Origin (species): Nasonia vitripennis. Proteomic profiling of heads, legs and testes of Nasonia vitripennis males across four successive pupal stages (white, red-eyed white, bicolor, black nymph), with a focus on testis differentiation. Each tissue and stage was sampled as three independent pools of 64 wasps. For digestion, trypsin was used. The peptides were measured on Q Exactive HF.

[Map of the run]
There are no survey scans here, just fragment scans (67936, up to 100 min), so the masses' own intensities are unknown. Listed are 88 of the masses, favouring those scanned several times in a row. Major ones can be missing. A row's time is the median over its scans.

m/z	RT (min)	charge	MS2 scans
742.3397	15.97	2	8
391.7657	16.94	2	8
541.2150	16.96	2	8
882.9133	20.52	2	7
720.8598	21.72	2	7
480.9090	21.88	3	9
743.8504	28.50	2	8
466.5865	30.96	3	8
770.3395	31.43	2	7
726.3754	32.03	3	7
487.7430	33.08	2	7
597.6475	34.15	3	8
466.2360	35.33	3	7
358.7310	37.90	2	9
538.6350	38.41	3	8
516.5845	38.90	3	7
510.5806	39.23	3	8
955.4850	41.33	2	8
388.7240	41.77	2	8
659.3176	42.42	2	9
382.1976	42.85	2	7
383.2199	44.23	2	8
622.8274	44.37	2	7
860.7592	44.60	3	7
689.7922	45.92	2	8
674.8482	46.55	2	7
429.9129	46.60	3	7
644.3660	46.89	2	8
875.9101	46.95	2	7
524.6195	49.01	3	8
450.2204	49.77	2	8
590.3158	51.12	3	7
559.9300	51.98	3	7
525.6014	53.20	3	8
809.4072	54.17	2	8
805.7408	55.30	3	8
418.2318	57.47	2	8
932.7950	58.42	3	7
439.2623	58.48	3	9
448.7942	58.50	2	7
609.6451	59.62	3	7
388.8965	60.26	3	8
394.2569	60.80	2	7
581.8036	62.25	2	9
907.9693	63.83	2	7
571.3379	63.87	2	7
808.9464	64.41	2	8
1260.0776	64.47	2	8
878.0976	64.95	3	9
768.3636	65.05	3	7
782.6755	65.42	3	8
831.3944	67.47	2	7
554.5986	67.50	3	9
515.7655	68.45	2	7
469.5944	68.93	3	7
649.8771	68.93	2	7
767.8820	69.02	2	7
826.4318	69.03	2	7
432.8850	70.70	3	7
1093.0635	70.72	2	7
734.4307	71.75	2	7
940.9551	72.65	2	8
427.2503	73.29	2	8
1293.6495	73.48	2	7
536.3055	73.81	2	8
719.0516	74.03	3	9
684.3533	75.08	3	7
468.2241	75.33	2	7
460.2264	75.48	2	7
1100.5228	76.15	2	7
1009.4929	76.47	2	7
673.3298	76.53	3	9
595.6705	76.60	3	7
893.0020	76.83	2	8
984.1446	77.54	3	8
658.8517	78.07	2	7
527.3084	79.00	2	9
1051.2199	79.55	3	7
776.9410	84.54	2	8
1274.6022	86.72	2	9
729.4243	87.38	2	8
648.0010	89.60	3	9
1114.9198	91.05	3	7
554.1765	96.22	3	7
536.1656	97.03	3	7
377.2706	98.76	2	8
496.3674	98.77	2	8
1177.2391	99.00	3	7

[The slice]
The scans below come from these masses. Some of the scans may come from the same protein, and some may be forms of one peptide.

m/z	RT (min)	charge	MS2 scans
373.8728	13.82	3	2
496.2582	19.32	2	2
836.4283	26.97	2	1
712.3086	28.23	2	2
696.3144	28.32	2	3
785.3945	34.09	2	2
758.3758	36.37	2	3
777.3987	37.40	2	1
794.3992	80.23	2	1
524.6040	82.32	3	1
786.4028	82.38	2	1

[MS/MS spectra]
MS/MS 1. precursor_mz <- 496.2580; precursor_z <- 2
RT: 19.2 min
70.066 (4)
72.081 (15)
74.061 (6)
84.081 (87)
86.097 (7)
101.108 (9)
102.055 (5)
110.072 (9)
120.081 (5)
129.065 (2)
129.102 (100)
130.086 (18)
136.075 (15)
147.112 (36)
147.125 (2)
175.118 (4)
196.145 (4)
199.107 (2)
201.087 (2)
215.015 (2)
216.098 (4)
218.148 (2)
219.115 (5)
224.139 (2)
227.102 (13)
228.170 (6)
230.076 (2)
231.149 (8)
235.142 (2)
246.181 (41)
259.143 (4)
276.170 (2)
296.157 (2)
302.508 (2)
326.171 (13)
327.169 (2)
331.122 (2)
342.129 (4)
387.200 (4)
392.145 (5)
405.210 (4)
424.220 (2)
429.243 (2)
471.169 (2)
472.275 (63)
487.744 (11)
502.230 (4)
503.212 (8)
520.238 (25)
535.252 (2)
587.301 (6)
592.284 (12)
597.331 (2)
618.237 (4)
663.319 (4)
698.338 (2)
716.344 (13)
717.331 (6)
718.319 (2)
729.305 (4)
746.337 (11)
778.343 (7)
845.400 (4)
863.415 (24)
Peaks accounted for:
147.112 → y1
246.181 → y2
472.275 → y4
587.301 → y5
716.344 → y6
863.415 → y7
276.170 → b2
405.210 → b3
520.238 → b4
746.337 → b6
845.400 → b7
129.102 → y1-H2O
130.086 → y1-NH3
228.170 → y2-H2O
698.338 → y6-H2O
259.143 → b2-NH3
387.200 → b3-H2O
502.230 → b4-H2O
503.212 → b4-NH3
729.305 → b6-NH3
101.108 → a1
487.744 → parent-NH3^2
199.107 → int PE-CO
227.102 → int PE
326.171 → int PEV
342.129 → int EDP
392.145 → int FED
471.169 → int EDPE
70.066 → imm. P
72.081 → imm. V
84.081 → imm. K-NH3
102.055 → imm. E
120.081 → imm. F
Likeliest peptide: KFEDPEVK (0.99)
From: Heat shock 70 kDa protein cognate 5 (A0A7M7LL53)

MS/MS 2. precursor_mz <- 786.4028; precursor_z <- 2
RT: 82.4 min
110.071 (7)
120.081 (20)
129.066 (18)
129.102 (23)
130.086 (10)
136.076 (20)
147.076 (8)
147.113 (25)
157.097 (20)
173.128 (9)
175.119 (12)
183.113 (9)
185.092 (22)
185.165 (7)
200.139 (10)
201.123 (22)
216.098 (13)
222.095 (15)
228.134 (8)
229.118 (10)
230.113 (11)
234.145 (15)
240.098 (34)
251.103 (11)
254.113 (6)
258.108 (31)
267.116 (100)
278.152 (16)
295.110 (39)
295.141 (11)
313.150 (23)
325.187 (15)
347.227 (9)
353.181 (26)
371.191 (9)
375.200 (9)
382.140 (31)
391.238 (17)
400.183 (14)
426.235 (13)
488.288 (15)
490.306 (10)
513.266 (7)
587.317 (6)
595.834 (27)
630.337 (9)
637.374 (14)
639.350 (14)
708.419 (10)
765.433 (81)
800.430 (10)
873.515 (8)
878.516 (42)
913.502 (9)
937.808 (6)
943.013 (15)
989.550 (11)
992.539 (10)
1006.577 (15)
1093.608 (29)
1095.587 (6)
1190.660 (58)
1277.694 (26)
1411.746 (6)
Peaks accounted for:
147.113 → y1
278.152 → y2
391.238 → y3
490.306 → y4
637.374 → y5
765.433 → y7
878.516 → y8
1006.577 → y9
1093.608 → y10
1190.660 → y11
595.834 → y11^2
1277.694 → y12
639.350 → y12^2
295.110 → b2
382.140 → b3
129.102 → y1-H2O
130.086 → y1-NH3
989.550 → y9-NH3
587.317 → y11-NH3^2
267.116 → a2
129.066 → int GA
157.097 → int SP-CO
185.092 → int SP
216.098 → int SQ
251.103 → int YS
295.141 → int PSQ-H2O
313.150 → int PSQ
375.200 → int GAFV
400.183 → int SPSQ
426.235 → int PSQI
120.081 → imm. F
136.076 → imm. Y
Likeliest peptide: MYSPSQIGAFVLMK (0.99)
From: Heat shock 70 kDa protein cognate 5 (A0A7M7LL53)

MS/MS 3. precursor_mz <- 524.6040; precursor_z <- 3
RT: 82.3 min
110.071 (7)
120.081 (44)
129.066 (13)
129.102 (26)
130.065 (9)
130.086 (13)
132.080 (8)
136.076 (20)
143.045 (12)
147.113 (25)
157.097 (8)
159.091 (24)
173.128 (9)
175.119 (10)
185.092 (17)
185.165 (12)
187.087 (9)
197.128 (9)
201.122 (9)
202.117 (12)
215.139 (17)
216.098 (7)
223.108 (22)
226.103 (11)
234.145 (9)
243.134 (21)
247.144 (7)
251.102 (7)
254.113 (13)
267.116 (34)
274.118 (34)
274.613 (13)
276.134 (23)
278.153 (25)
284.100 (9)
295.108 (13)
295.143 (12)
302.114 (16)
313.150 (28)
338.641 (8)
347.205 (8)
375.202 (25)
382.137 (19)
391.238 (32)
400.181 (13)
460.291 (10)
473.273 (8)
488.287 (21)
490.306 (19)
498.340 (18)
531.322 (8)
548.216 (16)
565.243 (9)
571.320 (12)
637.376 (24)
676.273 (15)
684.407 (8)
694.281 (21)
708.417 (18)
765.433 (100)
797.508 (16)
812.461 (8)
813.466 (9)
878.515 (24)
Same neutral mass as scan 2, in a different charge state and at about the same time. The peaks in common include scan 2's b2, y1, y2, y3, y4, y5, y7 and y8.
Peaks accounted for:
147.113 → y1
278.153 → y2
391.238 → y3
490.306 → y4
637.376 → y5
708.417 → y6
765.433 → y7
878.515 → y8
295.108 → b2
694.281 → b6
129.102 → y1-H2O
130.086 → y1-NH3
473.273 → y4-NH3
548.216 → b5-H2O
676.273 → b6-H2O
267.116 → a2
129.066 → int GA
157.097 → int SP-CO
185.092 → int SP
216.098 → int SQ
223.108 → int YS-CO
247.144 → int FV
251.102 → int YS
276.134 → int GAF
295.143 → int PSQ-H2O
313.150 → int PSQ
375.202 → int GAFV
400.181 → int SPSQ
120.081 → imm. F
136.076 → imm. Y
Likeliest peptide: MYSPSQIGAFVLMK (0.99)
From: Heat shock 70 kDa protein cognate 5 (A0A7M7LL53)

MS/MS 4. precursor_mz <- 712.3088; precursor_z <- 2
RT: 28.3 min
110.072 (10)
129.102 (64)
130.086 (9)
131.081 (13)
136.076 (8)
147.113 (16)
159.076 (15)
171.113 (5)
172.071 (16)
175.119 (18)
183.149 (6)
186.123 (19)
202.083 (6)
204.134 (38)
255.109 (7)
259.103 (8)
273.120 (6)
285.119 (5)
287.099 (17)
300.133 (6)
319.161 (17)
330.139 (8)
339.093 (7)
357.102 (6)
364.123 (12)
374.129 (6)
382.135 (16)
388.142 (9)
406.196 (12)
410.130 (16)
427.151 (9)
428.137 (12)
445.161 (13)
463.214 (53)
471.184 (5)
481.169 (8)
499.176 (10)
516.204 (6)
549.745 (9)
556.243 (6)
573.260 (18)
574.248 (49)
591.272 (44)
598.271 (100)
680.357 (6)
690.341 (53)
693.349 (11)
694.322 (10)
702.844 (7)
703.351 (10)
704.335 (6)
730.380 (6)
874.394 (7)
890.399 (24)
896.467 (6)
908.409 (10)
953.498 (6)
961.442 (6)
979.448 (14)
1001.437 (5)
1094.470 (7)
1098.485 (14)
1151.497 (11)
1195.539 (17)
Peaks accounted for:
147.113 → y1
204.134 → y2
319.161 → y3
406.196 → y4
463.214 → y5
591.272 → y6
690.341 → y7
908.409 → y8
979.448 → y9
1094.470 → y10
1151.497 → y11
159.076 → b2
273.120 → b3
330.139 → b4
516.204 → b6
129.102 → y1-H2O
130.086 → y1-NH3
186.123 → y2-H2O
573.260 → y6-H2O
574.248 → y6-NH3
890.399 → y8-H2O
961.442 → y9-H2O
255.109 → b3-H2O
428.137 → b5-NH3
499.176 → b6-NH3
131.081 → a2
172.071 → int NG
202.083 → int SN
259.103 → int SNG
287.099 → int NGD
374.129 → int SNGD
Likeliest peptide: ASNGDAW(diox)VQGSDGK (0.90)
From: Heat shock 70 kDa protein cognate 5 (A0A7M7LL53)

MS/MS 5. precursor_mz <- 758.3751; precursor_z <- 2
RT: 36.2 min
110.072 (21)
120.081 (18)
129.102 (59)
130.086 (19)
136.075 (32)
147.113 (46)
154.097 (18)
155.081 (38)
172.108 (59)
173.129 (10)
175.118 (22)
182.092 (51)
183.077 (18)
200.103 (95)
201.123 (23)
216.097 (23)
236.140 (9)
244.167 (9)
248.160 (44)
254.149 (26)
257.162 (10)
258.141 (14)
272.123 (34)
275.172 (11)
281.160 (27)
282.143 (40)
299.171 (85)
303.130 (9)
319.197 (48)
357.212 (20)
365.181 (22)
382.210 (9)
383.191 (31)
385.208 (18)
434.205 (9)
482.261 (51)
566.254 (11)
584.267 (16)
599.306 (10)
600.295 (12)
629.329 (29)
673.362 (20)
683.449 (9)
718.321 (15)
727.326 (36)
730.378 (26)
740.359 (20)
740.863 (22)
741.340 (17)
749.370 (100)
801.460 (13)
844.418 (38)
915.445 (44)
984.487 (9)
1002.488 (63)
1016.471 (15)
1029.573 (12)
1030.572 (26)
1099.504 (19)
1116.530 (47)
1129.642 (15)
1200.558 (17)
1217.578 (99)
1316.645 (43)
Peaks accounted for:
147.113 → y1
248.160 → y2
319.197 → y3
482.261 → y4
629.329 → y5
730.378 → y6
844.418 → y7
1002.488 → y9
1116.530 → y10
1217.578 → y11
1316.645 → y12
200.103 → b2
299.171 → b3
129.102 → y1-H2O
130.086 → y1-NH3
1099.504 → y10-NH3
1200.558 → y11-NH3
182.092 → b2-H2O
183.077 → b2-NH3
281.160 → b3-H2O
282.143 → b3-NH3
382.210 → b4-H2O
383.191 → b4-NH3
584.267 → b6-NH3
1016.471 → b10-H2O
172.108 → a2
749.370 → parent-H2O^2
173.129 → int VT-CO
201.123 → int VT
216.097 → int TN
303.130 → int TNS
434.205 → int ANTF
120.081 → imm. F
136.075 → imm. Y
Likeliest peptide: QAVTNSANTFYATK (0.99)
From: Heat shock 70 kDa protein cognate 5 (A0A7M7LL53)
Likely co-fragmented peptide: VGDIVDIKGNGAVQK/2 at m/z 756.92, with b3 272.123, y2 275.172, b4 385.208, b6 599.306, y7 673.362, y8 801.460, y10 1029.573

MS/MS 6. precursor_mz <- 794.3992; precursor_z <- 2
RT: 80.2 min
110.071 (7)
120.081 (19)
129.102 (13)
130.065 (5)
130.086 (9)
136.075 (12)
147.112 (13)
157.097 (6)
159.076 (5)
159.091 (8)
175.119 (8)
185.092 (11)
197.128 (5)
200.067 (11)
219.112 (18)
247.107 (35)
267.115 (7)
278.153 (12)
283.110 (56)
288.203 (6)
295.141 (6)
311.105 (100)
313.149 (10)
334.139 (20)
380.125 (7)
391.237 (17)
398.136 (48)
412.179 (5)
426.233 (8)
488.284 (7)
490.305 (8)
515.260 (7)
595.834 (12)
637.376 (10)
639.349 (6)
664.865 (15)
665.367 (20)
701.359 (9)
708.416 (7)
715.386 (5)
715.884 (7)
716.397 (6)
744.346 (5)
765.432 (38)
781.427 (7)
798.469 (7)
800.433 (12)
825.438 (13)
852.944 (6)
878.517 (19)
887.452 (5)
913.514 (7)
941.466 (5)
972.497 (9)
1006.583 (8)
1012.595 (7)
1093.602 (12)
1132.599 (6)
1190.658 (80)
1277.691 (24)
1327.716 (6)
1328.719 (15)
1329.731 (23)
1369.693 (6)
Compared with scan 2, the neutral mass is about 15.99 Da heavier. The peaks in common include scan 2's y7, y8, y9, y10, y11, y11^2, y12 and y12^2. Shifted by that mass: that scan's b2 to 311.105, b3 to 398.136.
Peaks accounted for:
147.112 → y1
278.153 → y2
391.237 → y3
490.305 → y4
637.376 → y5
708.416 → y6
765.432 → y7
878.517 → y8
1006.583 → y9
1093.602 → y10
1190.658 → y11
595.834 → y11^2
1277.691 → y12
639.349 → y12^2
311.105 → b2
398.136 → b3
129.102 → y1-H2O
130.086 → y1-NH3
247.107 → b2-CH4SO
334.139 → b3-CH4SO
380.125 → b3-H2O
283.110 → a2
157.097 → int SP-CO
185.092 → int SP
219.112 → int AF
295.141 → int PSQ-H2O
313.149 → int PSQ
426.233 → int PSQI
120.081 → imm. F
136.075 → imm. Y
Likeliest peptide: M(ox)YSPSQIGAFVLMK (0.99)
From: Heat shock 70 kDa protein cognate 5 (A0A7M7LL53)

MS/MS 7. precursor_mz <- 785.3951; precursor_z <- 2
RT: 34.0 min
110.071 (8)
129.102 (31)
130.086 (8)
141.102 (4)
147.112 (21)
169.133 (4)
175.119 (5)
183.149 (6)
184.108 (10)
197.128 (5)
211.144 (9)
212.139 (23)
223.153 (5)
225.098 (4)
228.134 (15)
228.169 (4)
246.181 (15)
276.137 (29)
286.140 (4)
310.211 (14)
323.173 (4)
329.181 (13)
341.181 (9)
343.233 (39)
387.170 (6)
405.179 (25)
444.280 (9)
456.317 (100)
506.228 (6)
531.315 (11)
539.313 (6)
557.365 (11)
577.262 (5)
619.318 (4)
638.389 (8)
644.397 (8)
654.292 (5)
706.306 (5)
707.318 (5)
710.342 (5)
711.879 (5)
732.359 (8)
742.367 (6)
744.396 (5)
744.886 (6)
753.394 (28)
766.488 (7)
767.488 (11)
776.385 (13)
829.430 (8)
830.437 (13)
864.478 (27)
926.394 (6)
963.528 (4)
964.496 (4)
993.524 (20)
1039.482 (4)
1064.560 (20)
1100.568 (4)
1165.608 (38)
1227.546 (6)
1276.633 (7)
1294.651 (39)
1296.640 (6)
Peaks accounted for:
147.112 → y1
246.181 → y2
343.233 → y3
444.280 → y4
531.315 → y5
644.397 → y6
864.478 → y8
993.524 → y9
1064.560 → y10
1165.608 → y11
1294.651 → y12
711.879 → y13^2
276.137 → b2
405.179 → b3
506.228 → b4
577.262 → b5
706.306 → b6
926.394 → b8
1039.482 → b9
1227.546 → b11
129.102 → y1-H2O
130.086 → y1-NH3
228.169 → y2-H2O
1276.633 → y12-H2O
212.139 → b2-CH4SO
341.181 → b3-CH4SO
387.170 → b3-H2O
654.292 → b12-NH3^2
753.394 → parent-CH4SO^2
776.385 → parent-H2O^2
169.133 → int PV-CO
197.128 → int PV
286.140 → int STP
Likeliest peptide: M(ox)KETAEGYLSTPVK (0.99)
From: Heat shock 70 kDa protein cognate 5 (A0A7M7LL53)

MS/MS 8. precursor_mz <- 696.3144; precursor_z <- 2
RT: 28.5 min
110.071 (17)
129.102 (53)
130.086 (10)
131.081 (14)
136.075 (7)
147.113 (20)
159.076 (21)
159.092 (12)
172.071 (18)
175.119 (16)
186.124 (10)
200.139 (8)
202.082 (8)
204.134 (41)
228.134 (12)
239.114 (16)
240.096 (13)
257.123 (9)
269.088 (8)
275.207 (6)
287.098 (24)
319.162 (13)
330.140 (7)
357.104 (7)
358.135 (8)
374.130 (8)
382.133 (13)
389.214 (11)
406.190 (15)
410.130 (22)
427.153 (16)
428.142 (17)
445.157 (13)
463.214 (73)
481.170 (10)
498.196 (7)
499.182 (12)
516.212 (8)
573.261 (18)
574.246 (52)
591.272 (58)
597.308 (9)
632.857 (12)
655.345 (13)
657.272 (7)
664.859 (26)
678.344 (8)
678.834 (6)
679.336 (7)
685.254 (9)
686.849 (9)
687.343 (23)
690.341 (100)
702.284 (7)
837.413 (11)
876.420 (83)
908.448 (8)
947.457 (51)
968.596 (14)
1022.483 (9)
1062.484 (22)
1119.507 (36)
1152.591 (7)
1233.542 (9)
Against scan 4, the neutral mass is about 31.99 Da lighter. Recurring here: that scan's b4, y1, y2, y3, y4, y5, y6 and y7. Moved by the same mass: that scan's y8 to 876.420, y9 to 947.457, y10 to 1062.484, y11 to 1119.507.
Peaks accounted for:
147.113 → y1
204.134 → y2
319.162 → y3
406.190 → y4
463.214 → y5
591.272 → y6
690.341 → y7
876.420 → y8
947.457 → y9
1062.484 → y10
1119.507 → y11
1233.542 → y12
159.076 → b2
330.140 → b4
702.284 → b7
129.102 → y1-H2O
130.086 → y1-NH3
186.124 → y2-H2O
573.261 → y6-H2O
574.246 → y6-NH3
427.153 → b5-H2O
428.142 → b5-NH3
498.196 → b6-H2O
499.182 → b6-NH3
685.254 → b7-NH3
131.081 → a2
172.071 → int NG
200.139 → int VQ-CO
202.082 → int SN
228.134 → int VQ
287.098 → int NGD
358.135 → int NGDA
374.130 → int SNGD
159.092 → imm. W
Likeliest peptide: ASNGDAWVQGSDGK (0.99)
From: Heat shock 70 kDa protein cognate 5 (A0A7M7LL53)

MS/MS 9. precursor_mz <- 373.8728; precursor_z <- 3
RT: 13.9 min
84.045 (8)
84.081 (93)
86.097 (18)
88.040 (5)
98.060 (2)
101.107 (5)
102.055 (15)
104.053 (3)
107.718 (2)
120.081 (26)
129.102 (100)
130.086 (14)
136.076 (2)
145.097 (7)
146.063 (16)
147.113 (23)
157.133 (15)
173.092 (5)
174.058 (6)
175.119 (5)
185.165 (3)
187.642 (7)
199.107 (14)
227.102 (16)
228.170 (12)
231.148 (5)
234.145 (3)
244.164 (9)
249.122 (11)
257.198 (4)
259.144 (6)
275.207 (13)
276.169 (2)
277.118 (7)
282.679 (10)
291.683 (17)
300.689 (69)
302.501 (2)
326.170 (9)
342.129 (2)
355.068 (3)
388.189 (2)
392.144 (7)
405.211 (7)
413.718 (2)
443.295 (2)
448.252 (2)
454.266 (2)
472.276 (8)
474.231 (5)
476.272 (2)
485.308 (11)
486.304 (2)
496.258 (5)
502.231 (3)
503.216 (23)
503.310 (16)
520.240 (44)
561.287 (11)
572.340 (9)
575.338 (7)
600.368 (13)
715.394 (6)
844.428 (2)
Compared with scan 1, the neutral mass is about 128.10 Da heavier. Shared peaks include that scan's b2, b3, b4 and y1. Shifted by that mass: scan 1's y4 to 600.368 (y5 here), y5 to 715.394 (y6 here), y6 to 844.428 (y7 here).
Peaks accounted for:
147.113 → y1
275.207 → y2
187.642 → y3^2
503.310 → y4
600.368 → y5
300.689 → y5^2
715.394 → y6
844.428 → y7
496.258 → y8^2
276.169 → b2
405.211 → b3
520.240 → b4
129.102 → y1-H2O
130.086 → y1-NH3
257.198 → y2-H2O
485.308 → y4-H2O
291.683 → y5-H2O^2
413.718 → y7-H2O^2
259.144 → b2-NH3
388.189 → b3-NH3
502.231 → b4-H2O
503.216 → b4-NH3
101.107 → a1
199.107 → int PE-CO
227.102 → int PE
228.170 → int VK
249.122 → int FE-CO
277.118 → int FE
326.170 → int PEV
342.129 → int EDP
392.144 → int FED
454.266 → int PEVK
84.045 → imm. E-H2O
84.081 → imm. K-NH3
88.040 → imm. D
102.055 → imm. E
120.081 → imm. F
Likeliest peptide: KFEDPEVKK (0.99)
From: Heat shock 70 kDa protein cognate 5 (A0A7M7LL53)

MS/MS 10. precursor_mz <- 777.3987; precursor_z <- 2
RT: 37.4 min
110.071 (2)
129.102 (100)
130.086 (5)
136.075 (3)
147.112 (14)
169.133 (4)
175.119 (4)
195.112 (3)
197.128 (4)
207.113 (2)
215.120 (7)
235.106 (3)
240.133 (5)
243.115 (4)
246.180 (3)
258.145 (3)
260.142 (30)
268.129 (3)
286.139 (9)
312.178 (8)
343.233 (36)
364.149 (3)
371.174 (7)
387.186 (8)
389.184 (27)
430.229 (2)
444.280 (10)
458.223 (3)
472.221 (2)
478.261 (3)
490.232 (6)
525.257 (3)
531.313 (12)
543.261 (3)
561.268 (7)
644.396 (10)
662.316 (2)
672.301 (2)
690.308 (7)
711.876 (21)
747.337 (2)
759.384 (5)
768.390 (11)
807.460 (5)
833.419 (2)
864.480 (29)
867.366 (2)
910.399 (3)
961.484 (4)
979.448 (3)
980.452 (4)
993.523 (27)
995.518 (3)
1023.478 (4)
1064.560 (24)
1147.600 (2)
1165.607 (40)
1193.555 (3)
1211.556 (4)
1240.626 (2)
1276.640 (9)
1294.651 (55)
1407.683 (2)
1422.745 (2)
Compared with scan 7, this peptide measures about 15.99 Da lighter. Shared peaks include that scan's y5, y6, y8, y9, y10, y11, y12 and y13^2. Shifted by that mass: that scan's b2 to 260.142, b3 to 389.184, b4 to 490.232, b5 to 561.268, b6 to 690.308.
Peaks accounted for:
147.112 → y1
246.180 → y2
343.233 → y3
444.280 → y4
531.313 → y5
644.396 → y6
807.460 → y7
864.480 → y8
993.523 → y9
1064.560 → y10
1165.607 → y11
1294.651 → y12
1422.745 → y13
711.876 → y13^2
260.142 → b2
389.184 → b3
490.232 → b4
561.268 → b5
690.308 → b6
747.337 → b7
910.399 → b8
1023.478 → b9
1211.556 → b11
1407.683 → b13
129.102 → y1-H2O
130.086 → y1-NH3
1147.600 → y11-H2O
1276.640 → y12-H2O
243.115 → b2-NH3
371.174 → b3-H2O
472.221 → b4-H2O
543.261 → b5-H2O
672.301 → b6-H2O
1193.555 → b11-H2O
662.316 → a6
768.390 → parent-H2O^2
169.133 → int PV-CO
197.128 → int PV
240.133 → int KE-H2O
258.145 → int KE
268.129 → int STP-H2O
286.139 → int STP
430.229 → int KETA
136.075 → imm. Y
Likeliest peptide: MKETAEGYLSTPVK (0.99)
From: Heat shock 70 kDa protein cognate 5 (A0A7M7LL53)

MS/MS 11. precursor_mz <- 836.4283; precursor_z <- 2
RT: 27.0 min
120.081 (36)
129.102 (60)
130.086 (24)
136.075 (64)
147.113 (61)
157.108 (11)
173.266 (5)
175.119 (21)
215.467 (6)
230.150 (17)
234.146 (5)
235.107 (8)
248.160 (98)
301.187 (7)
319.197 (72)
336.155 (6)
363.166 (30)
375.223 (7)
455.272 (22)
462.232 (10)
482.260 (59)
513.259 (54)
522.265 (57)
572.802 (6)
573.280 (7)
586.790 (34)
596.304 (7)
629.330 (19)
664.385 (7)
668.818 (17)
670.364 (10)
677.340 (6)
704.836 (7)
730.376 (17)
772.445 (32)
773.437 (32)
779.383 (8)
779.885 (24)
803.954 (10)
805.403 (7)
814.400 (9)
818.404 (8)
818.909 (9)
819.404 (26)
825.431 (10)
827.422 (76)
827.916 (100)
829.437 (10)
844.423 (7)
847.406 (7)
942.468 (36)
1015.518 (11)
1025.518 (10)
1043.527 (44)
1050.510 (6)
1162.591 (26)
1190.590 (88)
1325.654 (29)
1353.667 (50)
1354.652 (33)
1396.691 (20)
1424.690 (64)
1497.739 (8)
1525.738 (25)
Against scan 5, the neutral mass is about 156.11 Da heavier. Recurring here: scan 5's y1, y2, y3, y4, y5, y6 and y7. Shifted by that mass: that scan's b3 to 455.272 (b4 here).
Peaks accounted for:
147.113 → y1
248.160 → y2
319.197 → y3
482.260 → y4
629.330 → y5
730.376 → y6
844.423 → y7
455.272 → b4
670.364 → b6
942.468 → b9
1043.527 → b10
522.265 → b10^2
1190.590 → b11
1424.690 → b13
1525.738 → b14
129.102 → y1-H2O
130.086 → y1-NH3
230.150 → y2-H2O
301.187 → y3-H2O
1497.739 → y14-H2O
1025.518 → b10-H2O
513.259 → b10-H2O^2
586.790 → b11-H2O^2
668.818 → b12-NH3^2
1162.591 → a11
1396.691 → a13
827.422 → parent-H2O^2
827.916 → parent-NH3^2
235.107 → int YA
336.155 → int YAT
363.166 → int NTF
120.081 → imm. F
136.075 → imm. Y
Likeliest peptide: RQAVTNSANTFYATK (0.99)
From: Heat shock 70 kDa protein cognate 5 (A0A7M7LL53)

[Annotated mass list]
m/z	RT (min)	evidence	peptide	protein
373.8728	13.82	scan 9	KFEDPEVKK	Heat shock 70 kDa protein cognate 5 (A0A7M7LL53)
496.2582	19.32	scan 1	KFEDPEVK	Heat shock 70 kDa protein cognate 5 (A0A7M7LL53)
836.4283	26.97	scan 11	RQAVTNSANTFYATK	Heat shock 70 kDa protein cognate 5 (A0A7M7LL53)
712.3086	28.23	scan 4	ASNGDAW(diox)VQGSDGK	Heat shock 70 kDa protein cognate 5 (A0A7M7LL53)
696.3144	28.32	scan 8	ASNGDAWVQGSDGK	Heat shock 70 kDa protein cognate 5 (A0A7M7LL53)
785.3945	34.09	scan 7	M(ox)KETAEGYLSTPVK	Heat shock 70 kDa protein cognate 5 (A0A7M7LL53)
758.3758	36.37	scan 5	QAVTNSANTFYATK	Heat shock 70 kDa protein cognate 5 (A0A7M7LL53)
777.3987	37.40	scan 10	MKETAEGYLSTPVK	Heat shock 70 kDa protein cognate 5 (A0A7M7LL53)
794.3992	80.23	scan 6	M(ox)YSPSQIGAFVLMK	Heat shock 70 kDa protein cognate 5 (A0A7M7LL53)
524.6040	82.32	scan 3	MYSPSQIGAFVLMK	Heat shock 70 kDa protein cognate 5 (A0A7M7LL53)
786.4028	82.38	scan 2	MYSPSQIGAFVLMK	Heat shock 70 kDa protein cognate 5 (A0A7M7LL53)

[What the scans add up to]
- Scans 1, 2, 3, 4, 5, 6, 7, 8, 9, 10 and 11: 7 peptides of Heat shock 70 kDa protein cognate 5 (A0A7M7LL53). These scans cover residues 111-125, 131-139 and 151-192 of its 687 residues.